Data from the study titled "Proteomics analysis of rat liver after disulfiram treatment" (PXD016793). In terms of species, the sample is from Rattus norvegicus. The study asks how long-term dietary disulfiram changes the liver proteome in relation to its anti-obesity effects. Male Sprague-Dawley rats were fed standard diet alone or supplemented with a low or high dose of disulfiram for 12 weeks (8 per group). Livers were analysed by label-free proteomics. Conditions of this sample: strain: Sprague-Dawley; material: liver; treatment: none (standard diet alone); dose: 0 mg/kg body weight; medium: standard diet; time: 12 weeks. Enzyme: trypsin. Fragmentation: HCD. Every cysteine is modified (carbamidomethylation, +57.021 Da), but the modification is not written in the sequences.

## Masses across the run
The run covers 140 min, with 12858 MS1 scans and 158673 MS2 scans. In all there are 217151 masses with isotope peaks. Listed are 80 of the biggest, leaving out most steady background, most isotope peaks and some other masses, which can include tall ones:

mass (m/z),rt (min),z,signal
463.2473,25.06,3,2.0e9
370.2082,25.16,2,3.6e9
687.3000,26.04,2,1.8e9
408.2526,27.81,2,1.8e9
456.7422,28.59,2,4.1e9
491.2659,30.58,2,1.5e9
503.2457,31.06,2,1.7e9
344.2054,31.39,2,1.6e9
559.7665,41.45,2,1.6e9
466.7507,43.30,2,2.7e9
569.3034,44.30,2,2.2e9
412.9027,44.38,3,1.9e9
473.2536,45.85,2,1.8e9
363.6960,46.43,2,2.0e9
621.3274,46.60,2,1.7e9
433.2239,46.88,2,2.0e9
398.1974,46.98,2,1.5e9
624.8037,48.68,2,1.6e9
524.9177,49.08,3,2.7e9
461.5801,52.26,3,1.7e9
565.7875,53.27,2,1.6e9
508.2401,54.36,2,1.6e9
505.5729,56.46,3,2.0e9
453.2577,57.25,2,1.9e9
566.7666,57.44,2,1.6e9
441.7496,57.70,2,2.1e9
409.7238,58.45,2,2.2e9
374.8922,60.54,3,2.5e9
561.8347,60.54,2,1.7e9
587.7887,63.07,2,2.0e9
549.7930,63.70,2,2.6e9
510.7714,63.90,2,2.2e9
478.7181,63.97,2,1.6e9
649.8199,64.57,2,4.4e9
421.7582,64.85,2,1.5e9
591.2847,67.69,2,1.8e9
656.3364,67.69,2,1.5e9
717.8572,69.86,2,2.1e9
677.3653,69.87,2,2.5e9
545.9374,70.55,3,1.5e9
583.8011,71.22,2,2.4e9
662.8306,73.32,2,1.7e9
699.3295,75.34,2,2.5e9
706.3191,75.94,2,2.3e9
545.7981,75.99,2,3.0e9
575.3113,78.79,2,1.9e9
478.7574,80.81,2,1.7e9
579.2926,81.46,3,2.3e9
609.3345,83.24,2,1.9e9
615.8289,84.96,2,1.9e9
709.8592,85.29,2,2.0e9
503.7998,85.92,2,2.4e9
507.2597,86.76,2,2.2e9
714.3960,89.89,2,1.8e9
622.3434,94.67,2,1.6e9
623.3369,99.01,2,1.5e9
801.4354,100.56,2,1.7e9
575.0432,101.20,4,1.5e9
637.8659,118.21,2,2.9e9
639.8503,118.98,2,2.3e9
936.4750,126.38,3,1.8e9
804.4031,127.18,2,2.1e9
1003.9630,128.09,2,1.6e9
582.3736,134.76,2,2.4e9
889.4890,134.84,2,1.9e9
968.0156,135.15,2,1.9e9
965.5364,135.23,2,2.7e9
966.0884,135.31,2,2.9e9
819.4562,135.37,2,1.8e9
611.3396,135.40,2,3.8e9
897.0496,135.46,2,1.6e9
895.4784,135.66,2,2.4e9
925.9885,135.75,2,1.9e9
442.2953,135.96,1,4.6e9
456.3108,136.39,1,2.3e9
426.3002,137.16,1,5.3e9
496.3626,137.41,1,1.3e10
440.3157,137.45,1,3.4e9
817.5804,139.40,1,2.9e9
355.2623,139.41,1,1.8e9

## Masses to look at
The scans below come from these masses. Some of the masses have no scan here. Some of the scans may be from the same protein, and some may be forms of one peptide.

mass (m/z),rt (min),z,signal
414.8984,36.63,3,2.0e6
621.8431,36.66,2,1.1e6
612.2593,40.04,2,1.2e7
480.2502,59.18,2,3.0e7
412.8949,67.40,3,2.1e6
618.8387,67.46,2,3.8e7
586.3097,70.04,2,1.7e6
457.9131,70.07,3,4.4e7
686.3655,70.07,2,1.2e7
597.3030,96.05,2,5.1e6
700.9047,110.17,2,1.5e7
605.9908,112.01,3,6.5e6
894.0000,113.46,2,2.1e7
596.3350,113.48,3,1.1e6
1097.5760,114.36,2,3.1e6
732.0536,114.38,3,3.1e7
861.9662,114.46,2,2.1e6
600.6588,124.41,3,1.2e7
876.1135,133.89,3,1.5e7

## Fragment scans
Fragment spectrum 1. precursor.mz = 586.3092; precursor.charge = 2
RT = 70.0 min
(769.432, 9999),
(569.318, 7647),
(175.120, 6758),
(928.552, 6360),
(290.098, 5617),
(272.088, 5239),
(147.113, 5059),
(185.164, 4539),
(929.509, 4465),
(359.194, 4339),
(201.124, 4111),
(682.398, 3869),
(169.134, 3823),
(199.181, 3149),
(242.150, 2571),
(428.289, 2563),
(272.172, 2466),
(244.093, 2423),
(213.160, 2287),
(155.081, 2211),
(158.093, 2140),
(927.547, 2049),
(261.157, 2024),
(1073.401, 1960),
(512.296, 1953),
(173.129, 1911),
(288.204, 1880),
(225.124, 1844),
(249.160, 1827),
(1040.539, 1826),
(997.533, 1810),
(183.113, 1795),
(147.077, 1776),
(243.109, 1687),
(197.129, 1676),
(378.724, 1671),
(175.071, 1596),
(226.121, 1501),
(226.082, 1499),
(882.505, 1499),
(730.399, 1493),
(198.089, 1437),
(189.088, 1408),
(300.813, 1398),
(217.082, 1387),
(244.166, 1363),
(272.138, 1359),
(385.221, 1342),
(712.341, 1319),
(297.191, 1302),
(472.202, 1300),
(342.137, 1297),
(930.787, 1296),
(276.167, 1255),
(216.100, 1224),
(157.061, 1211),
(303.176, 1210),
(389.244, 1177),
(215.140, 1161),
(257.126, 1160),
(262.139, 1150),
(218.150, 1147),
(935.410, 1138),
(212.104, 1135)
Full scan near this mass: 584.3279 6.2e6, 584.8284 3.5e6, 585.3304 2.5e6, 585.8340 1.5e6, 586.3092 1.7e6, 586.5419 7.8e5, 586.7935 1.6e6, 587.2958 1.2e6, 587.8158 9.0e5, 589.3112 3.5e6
Fragment annotation: y_1 175.120 | y_2 276.167 | y_4 512.296 | y_5 569.318 | y_6 682.398 | y_7 769.432 | y_7++ 385.221 | y_8 882.505 | y_9 997.533 | b_2 175.071 | b_3 290.098 | y_1-NH3 158.093 | b_2-H2O 157.061 | b_3-H2O 272.088 | b_5-H2O 472.202 | a_2 147.077
Best candidate: SSDLSLGHVTR 0.99

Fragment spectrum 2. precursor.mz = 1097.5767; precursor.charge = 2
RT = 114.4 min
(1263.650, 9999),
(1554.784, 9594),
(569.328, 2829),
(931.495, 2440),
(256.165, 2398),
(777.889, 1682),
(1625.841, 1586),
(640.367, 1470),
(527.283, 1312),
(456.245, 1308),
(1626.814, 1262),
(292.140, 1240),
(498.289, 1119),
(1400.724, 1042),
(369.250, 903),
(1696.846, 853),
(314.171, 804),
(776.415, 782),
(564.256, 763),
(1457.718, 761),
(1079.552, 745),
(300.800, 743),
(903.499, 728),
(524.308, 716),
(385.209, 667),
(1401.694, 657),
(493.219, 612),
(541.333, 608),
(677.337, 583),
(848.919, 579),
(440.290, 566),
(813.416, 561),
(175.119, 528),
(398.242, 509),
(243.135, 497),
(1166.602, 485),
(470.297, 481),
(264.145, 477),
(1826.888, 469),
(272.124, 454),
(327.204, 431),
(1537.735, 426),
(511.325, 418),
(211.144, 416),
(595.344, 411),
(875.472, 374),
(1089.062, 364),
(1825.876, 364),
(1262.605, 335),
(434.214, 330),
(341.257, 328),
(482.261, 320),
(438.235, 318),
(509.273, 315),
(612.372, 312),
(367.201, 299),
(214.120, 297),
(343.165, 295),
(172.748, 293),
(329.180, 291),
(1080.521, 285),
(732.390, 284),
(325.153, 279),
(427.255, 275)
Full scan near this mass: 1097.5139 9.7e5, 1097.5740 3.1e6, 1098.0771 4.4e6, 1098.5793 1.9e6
Fragment annotation: y_1 175.119 | y_4 493.219 | y_5 564.256 | y_6 677.337 | y_7 776.415 | y_8 875.472 | y_10 1079.552 | y_11 1166.602 | y_12 1263.650 | y_13 1400.724 | y_14 1457.718 | y_15 1554.784 | y_15++ 777.889 | y_16 1625.841 | y_16++ 813.416 | y_17 1696.846 | y_17++ 848.919 | y_18 1825.876 | b_3 256.165 | b_4 369.250 | b_5 498.289 | b_6 569.328 | b_7 640.367 | b_10 931.495 | y_15-NH3 1537.735 | a_4 341.257 | a_5 470.297 | a_6 541.333 | a_7 612.372 | a_10 903.499 | prec-NH3++ 1089.062 | int. LE 243.135 | int. EAA 272.124 | int. PGH 292.140 | int. LEA 314.171 | int. LEAA 385.209 | int. ALLE 427.255 | y_18 isotope 1826.888
Best candidate: AALLEAAPGHPSGFVVLASCAR 0.99

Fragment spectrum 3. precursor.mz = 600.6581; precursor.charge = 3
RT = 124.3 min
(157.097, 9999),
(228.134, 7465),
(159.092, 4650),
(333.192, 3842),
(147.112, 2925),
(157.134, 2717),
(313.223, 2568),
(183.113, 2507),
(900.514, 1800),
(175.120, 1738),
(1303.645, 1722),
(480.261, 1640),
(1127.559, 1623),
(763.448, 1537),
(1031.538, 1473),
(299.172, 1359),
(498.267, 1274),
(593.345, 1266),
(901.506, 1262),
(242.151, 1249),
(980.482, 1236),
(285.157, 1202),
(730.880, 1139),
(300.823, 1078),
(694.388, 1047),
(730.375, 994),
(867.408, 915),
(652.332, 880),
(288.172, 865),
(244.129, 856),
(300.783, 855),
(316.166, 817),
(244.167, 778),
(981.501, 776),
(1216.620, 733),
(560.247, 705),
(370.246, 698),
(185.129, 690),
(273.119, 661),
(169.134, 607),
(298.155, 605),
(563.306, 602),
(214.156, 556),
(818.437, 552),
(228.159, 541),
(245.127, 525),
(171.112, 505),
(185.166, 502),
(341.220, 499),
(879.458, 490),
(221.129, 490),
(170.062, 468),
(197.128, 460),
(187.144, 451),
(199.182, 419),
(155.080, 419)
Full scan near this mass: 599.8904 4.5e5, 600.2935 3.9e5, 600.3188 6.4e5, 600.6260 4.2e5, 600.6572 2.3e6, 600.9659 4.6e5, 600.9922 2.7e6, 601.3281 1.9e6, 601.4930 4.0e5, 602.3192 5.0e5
Fragment annotation: y_1 147.112 | y_2 333.192 | y_3 480.261 | y_4 593.345 | y_6 763.448 | y_7 900.514 | y_8 1031.538 | y_10 1216.620 | y_11 1303.645 | y_11++ 652.332 | y_13++ 730.375 | b_2 157.097 | b_3 228.134 | b_4 341.220 | y_2-NH3 316.166 | b_16-H2O++ 818.437 | a_4 313.223 | int. AI-CO 157.134 | int. IG 171.112 | int. AI 185.129 | int. GAI 242.151 | int. GVS 244.129 | int. SGQ 273.119 | int. GAIG 299.172 | imm. W 159.092 | y_13++ isotope 730.880
Best candidate: VGAIGVSGQMHGILFWK 0.99

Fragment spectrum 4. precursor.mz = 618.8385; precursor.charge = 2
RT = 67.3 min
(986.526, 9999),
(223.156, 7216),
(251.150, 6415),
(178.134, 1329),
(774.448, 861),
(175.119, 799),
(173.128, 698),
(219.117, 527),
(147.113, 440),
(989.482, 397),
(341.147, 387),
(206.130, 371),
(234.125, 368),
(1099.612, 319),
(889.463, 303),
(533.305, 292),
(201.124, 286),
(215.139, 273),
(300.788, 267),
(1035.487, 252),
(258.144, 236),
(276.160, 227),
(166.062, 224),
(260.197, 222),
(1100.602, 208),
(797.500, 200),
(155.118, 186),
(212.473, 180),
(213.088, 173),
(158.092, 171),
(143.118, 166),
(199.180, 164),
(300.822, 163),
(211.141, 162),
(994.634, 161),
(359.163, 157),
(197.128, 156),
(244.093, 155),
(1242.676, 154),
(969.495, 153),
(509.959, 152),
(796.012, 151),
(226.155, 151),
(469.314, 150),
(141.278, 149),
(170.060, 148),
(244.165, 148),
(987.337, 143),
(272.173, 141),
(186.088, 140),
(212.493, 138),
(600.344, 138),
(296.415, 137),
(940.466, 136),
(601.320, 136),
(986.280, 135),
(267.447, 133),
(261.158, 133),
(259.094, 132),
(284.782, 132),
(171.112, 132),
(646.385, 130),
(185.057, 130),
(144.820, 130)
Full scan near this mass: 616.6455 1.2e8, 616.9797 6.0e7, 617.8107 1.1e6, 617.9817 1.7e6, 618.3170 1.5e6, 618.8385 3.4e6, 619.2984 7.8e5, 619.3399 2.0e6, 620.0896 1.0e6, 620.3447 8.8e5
Fragment annotation: y_1 175.119 | y_5 533.305 | y_6 646.385 | y_7 774.448 | y_9 986.526 | y_10 1099.612 | b_2 251.150 | y_1-NH3 158.092 | y_9-NH3 969.495 | a_2 223.156 | int. VT-CO 173.128 | int. VT 201.124 | int. PD 213.088 | int. DQ 244.093 | int. ASV 258.144 | int. PDQ 341.147
Best candidate: HLPDQLASVTR 0.99

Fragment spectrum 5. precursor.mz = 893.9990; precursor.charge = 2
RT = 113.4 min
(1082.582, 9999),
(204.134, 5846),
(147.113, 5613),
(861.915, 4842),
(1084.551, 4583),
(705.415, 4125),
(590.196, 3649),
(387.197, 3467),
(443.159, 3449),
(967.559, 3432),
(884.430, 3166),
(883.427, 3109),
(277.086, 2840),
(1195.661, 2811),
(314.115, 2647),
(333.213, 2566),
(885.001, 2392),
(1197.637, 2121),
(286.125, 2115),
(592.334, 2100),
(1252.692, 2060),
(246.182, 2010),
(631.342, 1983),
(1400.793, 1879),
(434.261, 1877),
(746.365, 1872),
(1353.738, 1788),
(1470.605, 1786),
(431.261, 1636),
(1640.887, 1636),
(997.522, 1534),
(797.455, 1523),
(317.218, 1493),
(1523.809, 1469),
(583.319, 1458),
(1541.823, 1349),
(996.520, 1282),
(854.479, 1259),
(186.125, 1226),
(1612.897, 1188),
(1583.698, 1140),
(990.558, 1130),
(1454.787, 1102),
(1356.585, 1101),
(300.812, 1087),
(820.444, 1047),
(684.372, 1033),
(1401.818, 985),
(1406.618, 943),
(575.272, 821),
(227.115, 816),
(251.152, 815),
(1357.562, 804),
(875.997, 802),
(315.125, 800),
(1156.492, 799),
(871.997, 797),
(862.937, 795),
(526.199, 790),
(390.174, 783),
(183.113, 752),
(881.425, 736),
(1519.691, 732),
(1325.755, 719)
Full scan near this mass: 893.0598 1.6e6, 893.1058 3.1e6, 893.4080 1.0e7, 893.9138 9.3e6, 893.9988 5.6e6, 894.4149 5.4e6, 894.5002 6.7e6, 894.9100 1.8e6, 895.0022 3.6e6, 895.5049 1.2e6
Fragment annotation: y_1 147.113 | y_2 246.182 | y_3 333.213 | y_4 434.261 | y_6 592.334 | y_7 705.415 | y_8 820.444 | y_10 990.558 | y_14 1400.793 | b_3 387.197 | b_5 583.319 | b_6 684.372 | b_7 797.455 | b_8 854.479 | b_9 967.559 | b_10 1082.582 | b_11 1195.661 | b_12 1252.692 | b_13 1353.738 | b_14 1454.787 | b_15 1541.823 | b_16 1640.887 | b_15-H2O 1523.809 | a_16 1612.897 | prec-H2O++ 885.001
Best candidate: (+42.01)-TSRPVTLGIDLGTTSVK 0.99

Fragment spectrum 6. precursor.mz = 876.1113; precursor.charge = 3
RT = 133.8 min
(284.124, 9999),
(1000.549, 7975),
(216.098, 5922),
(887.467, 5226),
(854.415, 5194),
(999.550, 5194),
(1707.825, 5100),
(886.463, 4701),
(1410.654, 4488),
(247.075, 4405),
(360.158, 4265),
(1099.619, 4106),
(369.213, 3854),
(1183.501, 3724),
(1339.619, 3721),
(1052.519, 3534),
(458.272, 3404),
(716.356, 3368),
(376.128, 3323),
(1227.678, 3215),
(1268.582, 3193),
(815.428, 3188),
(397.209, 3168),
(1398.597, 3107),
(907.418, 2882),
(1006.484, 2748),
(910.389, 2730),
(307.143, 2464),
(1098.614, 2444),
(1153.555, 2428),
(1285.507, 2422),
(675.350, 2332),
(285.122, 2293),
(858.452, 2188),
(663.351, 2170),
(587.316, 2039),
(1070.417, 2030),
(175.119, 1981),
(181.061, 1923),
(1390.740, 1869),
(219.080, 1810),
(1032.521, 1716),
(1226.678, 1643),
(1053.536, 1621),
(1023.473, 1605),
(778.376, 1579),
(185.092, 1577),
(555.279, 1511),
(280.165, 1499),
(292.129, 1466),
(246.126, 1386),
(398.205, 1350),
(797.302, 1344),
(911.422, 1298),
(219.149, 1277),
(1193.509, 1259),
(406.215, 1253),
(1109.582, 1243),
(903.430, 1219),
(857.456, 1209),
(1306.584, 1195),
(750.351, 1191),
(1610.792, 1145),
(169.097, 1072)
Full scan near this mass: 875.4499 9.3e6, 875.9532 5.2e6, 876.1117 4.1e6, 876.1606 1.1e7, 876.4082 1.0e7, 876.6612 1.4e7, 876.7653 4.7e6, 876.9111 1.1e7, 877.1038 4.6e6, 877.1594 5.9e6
Fragment annotation: y_1 175.119 | y_7 903.430 | y_13++ 815.428 | b_10 1109.582
Best candidate: GIVQNLHSM(+15.99)LPFQQLQEWGVER isolated at M+1 0.20; or GIVQNLHSM(+15.99)LPFQ(+0.98)QLQEWGVER 0.05; or GIVQNLHSM(+15.99)LPFQQ(+0.98)LQEWGVER 0.05
Deamidation and a 13C precursor both add about 1 Da.

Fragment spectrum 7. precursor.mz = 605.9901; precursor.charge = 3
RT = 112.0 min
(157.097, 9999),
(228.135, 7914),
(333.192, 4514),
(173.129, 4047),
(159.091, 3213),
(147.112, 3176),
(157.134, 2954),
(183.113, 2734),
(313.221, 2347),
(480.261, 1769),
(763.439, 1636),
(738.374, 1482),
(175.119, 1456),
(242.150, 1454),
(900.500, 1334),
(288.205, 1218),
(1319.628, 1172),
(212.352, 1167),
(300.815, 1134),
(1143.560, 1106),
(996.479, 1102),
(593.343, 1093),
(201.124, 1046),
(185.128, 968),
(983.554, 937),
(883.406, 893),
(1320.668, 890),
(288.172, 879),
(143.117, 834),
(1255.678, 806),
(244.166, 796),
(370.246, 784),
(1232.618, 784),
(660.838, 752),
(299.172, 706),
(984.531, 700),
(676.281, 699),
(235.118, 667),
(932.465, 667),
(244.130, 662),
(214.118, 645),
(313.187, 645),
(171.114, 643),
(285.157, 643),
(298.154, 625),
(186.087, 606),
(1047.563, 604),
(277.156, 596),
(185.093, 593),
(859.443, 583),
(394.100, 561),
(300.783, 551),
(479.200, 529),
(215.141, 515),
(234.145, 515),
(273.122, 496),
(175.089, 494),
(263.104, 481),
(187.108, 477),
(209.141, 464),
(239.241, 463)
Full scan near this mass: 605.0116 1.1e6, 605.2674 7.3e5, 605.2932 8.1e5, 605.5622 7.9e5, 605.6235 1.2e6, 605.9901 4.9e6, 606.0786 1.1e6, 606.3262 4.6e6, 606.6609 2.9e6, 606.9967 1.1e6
Against scan 3, the neutral mass is about 16.00 Da heavier. Shared peaks include that scan's b_2, b_3, y_1, y_2, y_3, y_4, y_6 and y_7. Shifted by that mass, divided by the ion's charge: scan 3's y_10 to 1232.618, y_13++ to 738.374.
Fragment annotation: y_1 147.112 | y_2 333.192 | y_3 480.261 | y_4 593.343 | y_6 763.439 | y_7 900.500 | y_8 1047.563 | y_10 1232.618 | y_13++ 738.374 | b_2 157.097 | b_3 228.135 | int. IG-CO 143.117 | int. AI-CO 157.134 | int. IG 171.114 | int. AI 185.128 | int. GQ 186.087 | int. VS 187.108 | int. GAI 242.150 | int. GVS 244.130 | int. GAIG 299.172 | imm. W 159.091
Best candidate: VGAIGVSGQM(+15.99)HGILFWK 0.99

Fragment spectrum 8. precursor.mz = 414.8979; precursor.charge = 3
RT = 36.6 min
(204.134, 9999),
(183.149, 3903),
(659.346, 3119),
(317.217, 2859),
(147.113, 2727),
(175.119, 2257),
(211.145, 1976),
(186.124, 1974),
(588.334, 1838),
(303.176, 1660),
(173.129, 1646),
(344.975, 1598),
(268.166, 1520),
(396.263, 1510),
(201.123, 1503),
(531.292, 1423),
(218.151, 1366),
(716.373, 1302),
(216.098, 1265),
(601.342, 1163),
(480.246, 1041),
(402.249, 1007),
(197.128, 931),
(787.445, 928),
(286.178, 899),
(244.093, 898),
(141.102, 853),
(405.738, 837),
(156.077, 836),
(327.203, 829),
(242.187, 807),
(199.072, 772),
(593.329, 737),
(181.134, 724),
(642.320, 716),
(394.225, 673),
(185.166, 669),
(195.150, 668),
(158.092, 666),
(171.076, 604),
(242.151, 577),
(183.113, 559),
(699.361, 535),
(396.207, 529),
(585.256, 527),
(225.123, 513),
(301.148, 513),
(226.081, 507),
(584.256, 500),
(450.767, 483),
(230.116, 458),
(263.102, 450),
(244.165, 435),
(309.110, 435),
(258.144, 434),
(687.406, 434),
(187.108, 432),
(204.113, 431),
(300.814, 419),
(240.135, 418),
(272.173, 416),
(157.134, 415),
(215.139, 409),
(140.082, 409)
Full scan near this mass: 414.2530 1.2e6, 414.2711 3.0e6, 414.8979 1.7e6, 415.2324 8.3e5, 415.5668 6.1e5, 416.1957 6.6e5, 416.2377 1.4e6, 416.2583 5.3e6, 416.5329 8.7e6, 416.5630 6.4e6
Fragment annotation: y_1 175.119 | y_2 303.176 | y_3 402.249 | y_4 531.292 | y_5 659.346 | y_6 787.445 | y_6++ 394.225 | y_7++ 450.767 | b_2 244.093 | y_1-NH3 158.092 | y_5-NH3 642.320 | b_2-H2O 226.081 | a_2 216.098
Best candidate: NEVLKQEVQR 0.99

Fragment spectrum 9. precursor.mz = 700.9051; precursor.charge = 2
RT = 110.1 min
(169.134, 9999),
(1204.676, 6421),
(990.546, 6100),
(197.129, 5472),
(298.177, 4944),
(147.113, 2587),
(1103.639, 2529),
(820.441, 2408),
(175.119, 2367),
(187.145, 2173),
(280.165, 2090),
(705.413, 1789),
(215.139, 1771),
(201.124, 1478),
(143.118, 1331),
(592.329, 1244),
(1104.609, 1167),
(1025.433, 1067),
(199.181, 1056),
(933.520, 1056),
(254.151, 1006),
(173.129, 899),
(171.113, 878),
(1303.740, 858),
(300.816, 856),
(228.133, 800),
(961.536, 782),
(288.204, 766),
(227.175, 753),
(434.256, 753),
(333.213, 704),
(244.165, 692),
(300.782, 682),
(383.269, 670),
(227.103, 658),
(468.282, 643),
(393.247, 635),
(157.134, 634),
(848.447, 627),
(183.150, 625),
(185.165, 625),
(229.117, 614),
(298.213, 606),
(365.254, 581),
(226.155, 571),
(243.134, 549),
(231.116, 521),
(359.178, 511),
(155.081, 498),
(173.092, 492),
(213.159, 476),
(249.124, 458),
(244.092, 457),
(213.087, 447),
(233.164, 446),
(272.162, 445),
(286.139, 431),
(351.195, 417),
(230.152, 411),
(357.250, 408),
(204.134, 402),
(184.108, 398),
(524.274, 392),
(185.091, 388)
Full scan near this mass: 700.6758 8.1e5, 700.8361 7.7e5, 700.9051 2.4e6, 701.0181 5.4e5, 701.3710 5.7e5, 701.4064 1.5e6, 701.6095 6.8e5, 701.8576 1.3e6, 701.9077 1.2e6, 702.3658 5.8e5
Against scan 5, this peptide measures about 386.19 Da lighter. Shared peaks include that scan's y_1, y_3, y_4, y_6, y_7, y_8 and y_10. Shifted by that mass: that scan's b_5 to 197.129 (b_2 here), b_6 to 298.177 (b_3 here), b_8 to 468.282 (b_5 here).
Fragment annotation: y_1 147.113 | y_3 333.213 | y_4 434.256 | y_6 592.329 | y_7 705.413 | y_8 820.441 | y_9 933.520 | y_10 990.546 | y_11 1103.639 | y_12 1204.676 | y_13 1303.740 | b_2 197.129 | b_3 298.177 | b_5 468.282 | b_3-H2O 280.165 | b_4-H2O 393.247 | a_2 169.134 | int. LG-CO 143.118 | int. LG 171.113 | int. VT-CO 173.129 | int. TL-CO 187.145 | int. VT 201.124 | int. TL 215.139 | int. ID 229.117 | int. TLG-H2O 254.151 | int. TLG 272.162 | int. GID 286.139
Best candidate: PVTLGIDLGTTSVK 0.99

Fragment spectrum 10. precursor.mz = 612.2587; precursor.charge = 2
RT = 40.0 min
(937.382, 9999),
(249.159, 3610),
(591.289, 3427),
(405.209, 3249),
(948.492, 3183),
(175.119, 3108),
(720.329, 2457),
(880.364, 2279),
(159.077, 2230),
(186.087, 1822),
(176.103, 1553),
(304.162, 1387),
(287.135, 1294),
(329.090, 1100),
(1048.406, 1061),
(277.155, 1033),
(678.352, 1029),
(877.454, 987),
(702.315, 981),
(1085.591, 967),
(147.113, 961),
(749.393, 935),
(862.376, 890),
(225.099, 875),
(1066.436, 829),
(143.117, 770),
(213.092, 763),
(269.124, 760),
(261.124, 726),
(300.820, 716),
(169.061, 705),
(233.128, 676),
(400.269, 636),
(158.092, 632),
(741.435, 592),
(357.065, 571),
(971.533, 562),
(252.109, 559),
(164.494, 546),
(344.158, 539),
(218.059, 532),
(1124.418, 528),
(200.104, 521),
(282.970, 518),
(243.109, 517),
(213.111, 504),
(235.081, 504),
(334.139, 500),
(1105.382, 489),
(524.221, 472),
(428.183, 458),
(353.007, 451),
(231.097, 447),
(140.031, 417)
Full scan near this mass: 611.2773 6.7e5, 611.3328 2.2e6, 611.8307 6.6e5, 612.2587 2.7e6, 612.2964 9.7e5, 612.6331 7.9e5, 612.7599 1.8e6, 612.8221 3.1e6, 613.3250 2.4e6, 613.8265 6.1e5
Fragment annotation: y_1 175.119 | y_2 304.162 | y_3 405.209 | y_4 591.289 | y_5 720.329 | y_6 880.364 | y_7 937.382 | b_2 159.077 | b_3 287.135 | b_4 344.158 | y_1-NH3 158.092 | y_5-H2O 702.315 | y_8-H2O++ 524.221 | b_3-H2O 269.124 | int. GQ 186.087 | int. GC 218.059 | int. TE 231.097 | int. GQG 243.109
Best candidate: TGQGCEWTER 0.99
Probably mixed in: YIAQAYDKPR (2+, m/z 612.82): b_2 277.155 | y_3 400.269 | y_6 749.393 | y_7 877.454 | y_8 948.492

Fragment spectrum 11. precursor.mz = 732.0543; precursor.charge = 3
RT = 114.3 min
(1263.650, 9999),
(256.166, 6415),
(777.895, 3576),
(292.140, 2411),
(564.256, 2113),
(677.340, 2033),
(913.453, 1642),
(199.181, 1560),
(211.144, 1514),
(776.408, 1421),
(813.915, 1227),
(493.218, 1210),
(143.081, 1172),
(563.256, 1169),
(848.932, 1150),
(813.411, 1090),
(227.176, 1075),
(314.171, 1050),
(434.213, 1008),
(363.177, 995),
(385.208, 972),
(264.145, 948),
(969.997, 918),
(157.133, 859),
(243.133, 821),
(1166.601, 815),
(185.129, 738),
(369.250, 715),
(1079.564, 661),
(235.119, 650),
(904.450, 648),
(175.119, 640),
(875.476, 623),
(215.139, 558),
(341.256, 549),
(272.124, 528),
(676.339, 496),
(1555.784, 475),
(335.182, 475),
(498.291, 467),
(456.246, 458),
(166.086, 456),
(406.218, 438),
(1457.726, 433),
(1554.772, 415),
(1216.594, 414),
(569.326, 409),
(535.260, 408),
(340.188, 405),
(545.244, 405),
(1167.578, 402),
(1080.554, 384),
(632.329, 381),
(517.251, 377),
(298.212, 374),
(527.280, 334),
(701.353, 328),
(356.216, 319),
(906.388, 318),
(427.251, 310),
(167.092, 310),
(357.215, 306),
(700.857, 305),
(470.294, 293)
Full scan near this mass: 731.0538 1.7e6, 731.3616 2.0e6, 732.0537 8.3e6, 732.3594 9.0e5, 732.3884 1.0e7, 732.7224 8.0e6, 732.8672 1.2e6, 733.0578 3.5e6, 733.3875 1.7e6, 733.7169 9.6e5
The same neutral mass as scan 2, at another charge and at about the same time. The peaks in common include that scan's y_10, y_11, y_12, y_14, y_15, y_15++, y_16++ and y_17++.
Fragment annotation: y_1 175.119 | y_4 493.218 | y_5 564.256 | y_6 677.340 | y_7 776.408 | y_8 875.476 | y_10 1079.564 | y_11 1166.601 | y_12 1263.650 | y_12++ 632.329 | y_13++ 700.857 | y_14 1457.726 | y_15 1554.772 | y_15++ 777.895 | y_16++ 813.411 | y_17++ 848.932 | y_18++ 913.453 | y_19++ 969.997 | b_2 143.081 | b_3 256.166 | b_4 369.250 | b_5 498.291 | b_6 569.326 | y_18-H2O++ 904.450 | a_4 341.256 | a_5 470.294 | int. AL-CO 157.133 | int. AL 185.129 | int. LL-CO 199.181 | int. LE-CO 215.139 | int. LL 227.176 | int. HP 235.119 | int. LE 243.133 | int. EAA 272.124 | int. PGH 292.140 | int. ALL 298.212 | int. LEA 314.171 | int. LLE 356.216 | int. APGH 363.177 | int. LEAA 385.208 | int. ALLE 427.251 | y_13++ isotope 701.353 | y_16++ isotope 813.915 | y_15 isotope 1555.784
Best candidate: AALLEAAPGHPSGFVVLASCAR 0.99

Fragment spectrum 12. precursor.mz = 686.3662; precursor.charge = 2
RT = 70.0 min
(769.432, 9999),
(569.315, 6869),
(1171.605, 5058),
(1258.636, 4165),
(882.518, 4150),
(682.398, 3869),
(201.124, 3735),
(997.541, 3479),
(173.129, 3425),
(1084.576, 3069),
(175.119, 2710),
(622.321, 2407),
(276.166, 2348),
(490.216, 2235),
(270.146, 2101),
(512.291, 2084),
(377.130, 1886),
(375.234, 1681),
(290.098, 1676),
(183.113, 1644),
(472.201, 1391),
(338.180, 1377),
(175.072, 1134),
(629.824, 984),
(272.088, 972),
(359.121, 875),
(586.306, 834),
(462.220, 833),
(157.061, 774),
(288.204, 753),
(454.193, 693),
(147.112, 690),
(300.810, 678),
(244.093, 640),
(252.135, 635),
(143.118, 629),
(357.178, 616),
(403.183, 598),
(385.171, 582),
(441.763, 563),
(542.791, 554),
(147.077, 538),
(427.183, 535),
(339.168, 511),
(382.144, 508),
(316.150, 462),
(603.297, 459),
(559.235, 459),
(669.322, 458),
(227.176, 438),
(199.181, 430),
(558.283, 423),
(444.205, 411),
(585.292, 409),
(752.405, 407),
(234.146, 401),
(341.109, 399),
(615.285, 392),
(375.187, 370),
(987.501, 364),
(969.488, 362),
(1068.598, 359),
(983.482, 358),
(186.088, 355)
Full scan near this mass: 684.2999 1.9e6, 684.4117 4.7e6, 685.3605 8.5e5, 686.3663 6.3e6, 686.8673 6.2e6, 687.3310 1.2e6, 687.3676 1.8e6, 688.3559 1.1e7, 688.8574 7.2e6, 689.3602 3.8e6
Relative to scan 1, the neutral mass is about 200.11 Da heavier. The two peak together, so the shorter may have broken off the longer in the ion source. Recurring here: scan 1's y_1, y_2, y_4, y_5, y_6, y_7, y_8 and y_9. Moved by the same mass: that scan's b_2 to 375.187 (b_4 here), b_3 to 490.216 (b_5 here).
Fragment annotation: y_1 175.119 | y_2 276.166 | y_3 375.234 | y_4 512.291 | y_5 569.315 | y_6 682.398 | y_7 769.432 | y_8 882.518 | y_8++ 441.763 | y_9 997.541 | y_10 1084.576 | y_10++ 542.791 | y_11 1171.605 | y_11++ 586.306 | y_12 1258.636 | y_12++ 629.824 | b_2 201.124 | b_4 375.187 | b_5 490.216 | b_6 603.297 | y_7-NH3 752.405 | b_2-H2O 183.113 | b_3-H2O 270.146 | b_4-H2O 357.178 | b_5-H2O 472.201 | b_6-H2O 585.292 | a_2 173.129 | a_5 462.220 | int. SS-CO 147.077 | int. SS-H2O 157.061 | int. SS 175.072 | int. SSD-H2O 272.088 | int. SSD 290.098 | int. SDL 316.150 | int. HVT 338.180 | int. SSSD 377.130 | int. SSDL 403.183
Best candidate: ISSSDLSLGHVTR 0.99

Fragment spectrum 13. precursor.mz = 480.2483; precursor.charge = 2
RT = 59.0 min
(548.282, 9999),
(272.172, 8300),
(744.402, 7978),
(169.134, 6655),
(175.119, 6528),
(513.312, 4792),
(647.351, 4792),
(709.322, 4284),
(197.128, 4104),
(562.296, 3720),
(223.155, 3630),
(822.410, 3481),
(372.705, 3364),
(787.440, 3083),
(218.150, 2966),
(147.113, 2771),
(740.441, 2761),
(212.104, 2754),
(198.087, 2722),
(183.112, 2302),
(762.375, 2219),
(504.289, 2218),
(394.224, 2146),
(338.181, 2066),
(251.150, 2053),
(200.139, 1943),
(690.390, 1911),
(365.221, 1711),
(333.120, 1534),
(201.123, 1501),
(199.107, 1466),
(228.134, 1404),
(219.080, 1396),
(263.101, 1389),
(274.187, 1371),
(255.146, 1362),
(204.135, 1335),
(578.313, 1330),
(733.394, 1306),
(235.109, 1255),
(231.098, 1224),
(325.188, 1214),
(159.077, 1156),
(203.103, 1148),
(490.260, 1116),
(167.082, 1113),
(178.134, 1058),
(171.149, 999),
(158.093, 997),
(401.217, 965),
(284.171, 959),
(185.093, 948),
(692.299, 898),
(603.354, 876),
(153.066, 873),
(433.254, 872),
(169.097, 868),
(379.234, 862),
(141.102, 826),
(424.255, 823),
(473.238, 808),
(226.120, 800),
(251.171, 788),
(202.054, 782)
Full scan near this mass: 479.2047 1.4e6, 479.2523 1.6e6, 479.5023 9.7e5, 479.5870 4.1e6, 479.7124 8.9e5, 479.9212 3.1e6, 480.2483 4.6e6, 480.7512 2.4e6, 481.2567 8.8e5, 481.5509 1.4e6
Fragment annotation: y_1 175.119 | y_2 272.172 | y_3 401.217 | y_4 548.282 | y_5 647.351 | y_6 744.402 | y_6++ 372.705 | y_1-NH3 158.093 | y_2-NH3 255.146 | b_3-H2O 198.087 | int. PVFE 473.238
Best candidate: GSAPVFEPR 0.90

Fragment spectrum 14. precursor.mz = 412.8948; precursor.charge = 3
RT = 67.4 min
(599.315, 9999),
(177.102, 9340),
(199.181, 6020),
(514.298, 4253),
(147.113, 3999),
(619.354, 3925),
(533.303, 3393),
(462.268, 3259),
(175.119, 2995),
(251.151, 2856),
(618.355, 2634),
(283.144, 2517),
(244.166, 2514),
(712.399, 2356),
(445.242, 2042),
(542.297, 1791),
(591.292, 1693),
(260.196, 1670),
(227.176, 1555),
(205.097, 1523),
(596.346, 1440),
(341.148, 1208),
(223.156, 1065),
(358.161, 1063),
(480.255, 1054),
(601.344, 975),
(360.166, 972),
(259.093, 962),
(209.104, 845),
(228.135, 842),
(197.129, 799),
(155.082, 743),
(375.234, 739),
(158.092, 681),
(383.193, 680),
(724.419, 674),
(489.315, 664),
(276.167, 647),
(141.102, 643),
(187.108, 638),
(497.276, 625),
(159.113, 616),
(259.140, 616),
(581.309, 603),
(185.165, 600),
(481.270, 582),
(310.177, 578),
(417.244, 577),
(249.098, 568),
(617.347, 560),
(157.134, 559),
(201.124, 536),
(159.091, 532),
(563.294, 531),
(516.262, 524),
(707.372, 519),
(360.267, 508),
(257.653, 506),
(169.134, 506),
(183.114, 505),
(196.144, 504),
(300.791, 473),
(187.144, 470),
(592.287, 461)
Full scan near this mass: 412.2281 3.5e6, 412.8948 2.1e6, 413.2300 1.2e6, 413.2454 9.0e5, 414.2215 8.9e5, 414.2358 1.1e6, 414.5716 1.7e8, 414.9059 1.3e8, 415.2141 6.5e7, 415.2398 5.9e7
The same neutral mass as scan 4, at another charge and at about the same time. Shared peaks include scan 4's b_2, y_1 and y_5.
Fragment annotation: y_1 175.119 | y_2 276.167 | y_3 375.234 | y_4 462.268 | y_5 533.303 | y_8++ 445.242 | b_2 251.151 | b_5 591.292 | y_1-NH3 158.092 | y_2-NH3 259.140 | a_2 223.156 | a_5 563.294
Best candidate: HLPDQLASVTR 0.99

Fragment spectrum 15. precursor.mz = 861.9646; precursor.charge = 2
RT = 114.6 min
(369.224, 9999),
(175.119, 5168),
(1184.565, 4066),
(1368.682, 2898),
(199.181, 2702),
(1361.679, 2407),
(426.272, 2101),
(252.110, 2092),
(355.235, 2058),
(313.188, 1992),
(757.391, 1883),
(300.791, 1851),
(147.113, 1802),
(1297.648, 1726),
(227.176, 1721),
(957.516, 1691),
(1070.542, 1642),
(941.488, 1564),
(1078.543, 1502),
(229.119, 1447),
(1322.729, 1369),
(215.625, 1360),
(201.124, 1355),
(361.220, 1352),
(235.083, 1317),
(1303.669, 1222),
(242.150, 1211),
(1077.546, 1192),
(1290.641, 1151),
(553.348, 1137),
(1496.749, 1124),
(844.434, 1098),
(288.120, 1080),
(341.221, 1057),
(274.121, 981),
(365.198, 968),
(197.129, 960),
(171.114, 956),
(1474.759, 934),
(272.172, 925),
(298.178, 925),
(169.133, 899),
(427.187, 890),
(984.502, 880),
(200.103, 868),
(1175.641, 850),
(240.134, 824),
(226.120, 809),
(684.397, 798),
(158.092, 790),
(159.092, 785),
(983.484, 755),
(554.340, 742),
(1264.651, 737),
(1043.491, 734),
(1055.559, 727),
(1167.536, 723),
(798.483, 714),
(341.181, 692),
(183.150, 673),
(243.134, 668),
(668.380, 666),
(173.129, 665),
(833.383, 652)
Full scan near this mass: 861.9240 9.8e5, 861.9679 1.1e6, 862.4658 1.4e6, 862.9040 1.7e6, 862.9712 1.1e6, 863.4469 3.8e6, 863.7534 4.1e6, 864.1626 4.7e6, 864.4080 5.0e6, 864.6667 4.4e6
Fragment annotation: y_1 175.119 | y_2 272.172 | y_3 369.224 | y_5 553.348 | y_6 668.380 | y_8 941.488 | y_9 1070.542 | y_10 1184.565 | y_11 1297.648 | y_12 1368.682 | y_13 1496.749 | b_2 227.176 | b_3 355.235 | b_4 426.272 | b_9 1055.559 | y_1-NH3 158.092 | y_10-NH3 1167.536 | a_2 199.181 | int. QA 200.103 | int. LD-CO 201.124 | int. LD 229.119 | int. IQ 242.150 | int. CL 274.121 | int. IQA 313.188
Best candidate: IIQALNECLDALPPR 0.99

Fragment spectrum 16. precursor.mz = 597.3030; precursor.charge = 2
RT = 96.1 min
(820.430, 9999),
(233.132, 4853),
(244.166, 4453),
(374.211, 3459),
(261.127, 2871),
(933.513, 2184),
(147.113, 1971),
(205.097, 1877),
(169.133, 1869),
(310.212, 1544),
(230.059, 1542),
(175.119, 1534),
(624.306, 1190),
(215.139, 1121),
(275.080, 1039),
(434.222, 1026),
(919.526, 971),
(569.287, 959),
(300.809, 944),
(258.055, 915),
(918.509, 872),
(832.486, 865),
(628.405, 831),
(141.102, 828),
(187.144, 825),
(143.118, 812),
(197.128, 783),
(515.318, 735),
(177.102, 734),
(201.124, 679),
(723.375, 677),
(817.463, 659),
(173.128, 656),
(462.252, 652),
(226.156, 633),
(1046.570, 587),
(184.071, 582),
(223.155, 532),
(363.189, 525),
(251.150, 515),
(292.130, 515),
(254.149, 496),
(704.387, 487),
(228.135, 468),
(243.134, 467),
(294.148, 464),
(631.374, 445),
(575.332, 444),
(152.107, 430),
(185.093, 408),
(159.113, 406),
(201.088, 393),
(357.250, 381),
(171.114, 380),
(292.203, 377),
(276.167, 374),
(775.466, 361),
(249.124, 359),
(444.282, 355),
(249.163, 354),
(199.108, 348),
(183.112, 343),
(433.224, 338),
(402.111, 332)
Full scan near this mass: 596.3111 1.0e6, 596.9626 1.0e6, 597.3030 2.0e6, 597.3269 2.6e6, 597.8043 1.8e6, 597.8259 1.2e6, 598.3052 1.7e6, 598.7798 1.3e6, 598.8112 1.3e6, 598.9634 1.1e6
Fragment annotation: y_1 147.113 | y_2 244.166 | y_3 357.250 | y_4 444.282 | y_5 515.318 | y_6 628.405 | y_7 775.466 | y_8 832.486 | y_9 919.526 | b_2 275.080 | y_2-H2O 226.156 | b_2-NH3 258.055 | b_4-NH3 402.111
Best candidate: CNSGFLASLPK 0.99

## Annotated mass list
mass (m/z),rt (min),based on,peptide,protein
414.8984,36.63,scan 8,NEVLKQEVQR,Shpk
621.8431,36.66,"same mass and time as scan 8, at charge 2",NEVLKQEVQR,Shpk
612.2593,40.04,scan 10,TGQGCEWTER,Shpk
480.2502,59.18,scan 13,GSAPVFEPR,Shpk
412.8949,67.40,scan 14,HLPDQLASVTR,Shpk
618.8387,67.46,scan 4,HLPDQLASVTR,Shpk
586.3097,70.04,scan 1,SSDLSLGHVTR,Shpk
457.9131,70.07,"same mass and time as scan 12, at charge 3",ISSSDLSLGHVTR,Shpk
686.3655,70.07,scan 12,ISSSDLSLGHVTR,Shpk
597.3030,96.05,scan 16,CNSGFLASLPK,Shpk
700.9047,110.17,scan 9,PVTLGIDLGTTSVK,Shpk
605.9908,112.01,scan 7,VGAIGVSGQM(+15.99)HGILFWK,Shpk
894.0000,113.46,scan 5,(+42.01)-TSRPVTLGIDLGTTSVK,Shpk
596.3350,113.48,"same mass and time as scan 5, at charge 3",(+42.01)-TSRPVTLGIDLGTTSVK,Shpk
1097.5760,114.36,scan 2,AALLEAAPGHPSGFVVLASCAR,Shpk
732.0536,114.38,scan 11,AALLEAAPGHPSGFVVLASCAR,Shpk
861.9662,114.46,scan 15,IIQALNECLDALPPR,Shpk
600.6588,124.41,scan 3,VGAIGVSGQMHGILFWK,Shpk
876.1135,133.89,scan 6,GIVQNLHSM(+15.99)LPFQQLQEWGVER isolated at M+1 (only a guess),"Shpk, if the peptide is right"

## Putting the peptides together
- Scans 1, 2, 3, 4, 5, 7, 8, 9, 10, 11, 12, 13, 14, 15 and 16: 12 peptides of Sedoheptulokinase (Shpk, A6HGI8). These scans cover residues 2-40, 63-77, 82-117, 130-140, 375-398 and 435-444 of its 472 residues. Scan 6 may belong here too.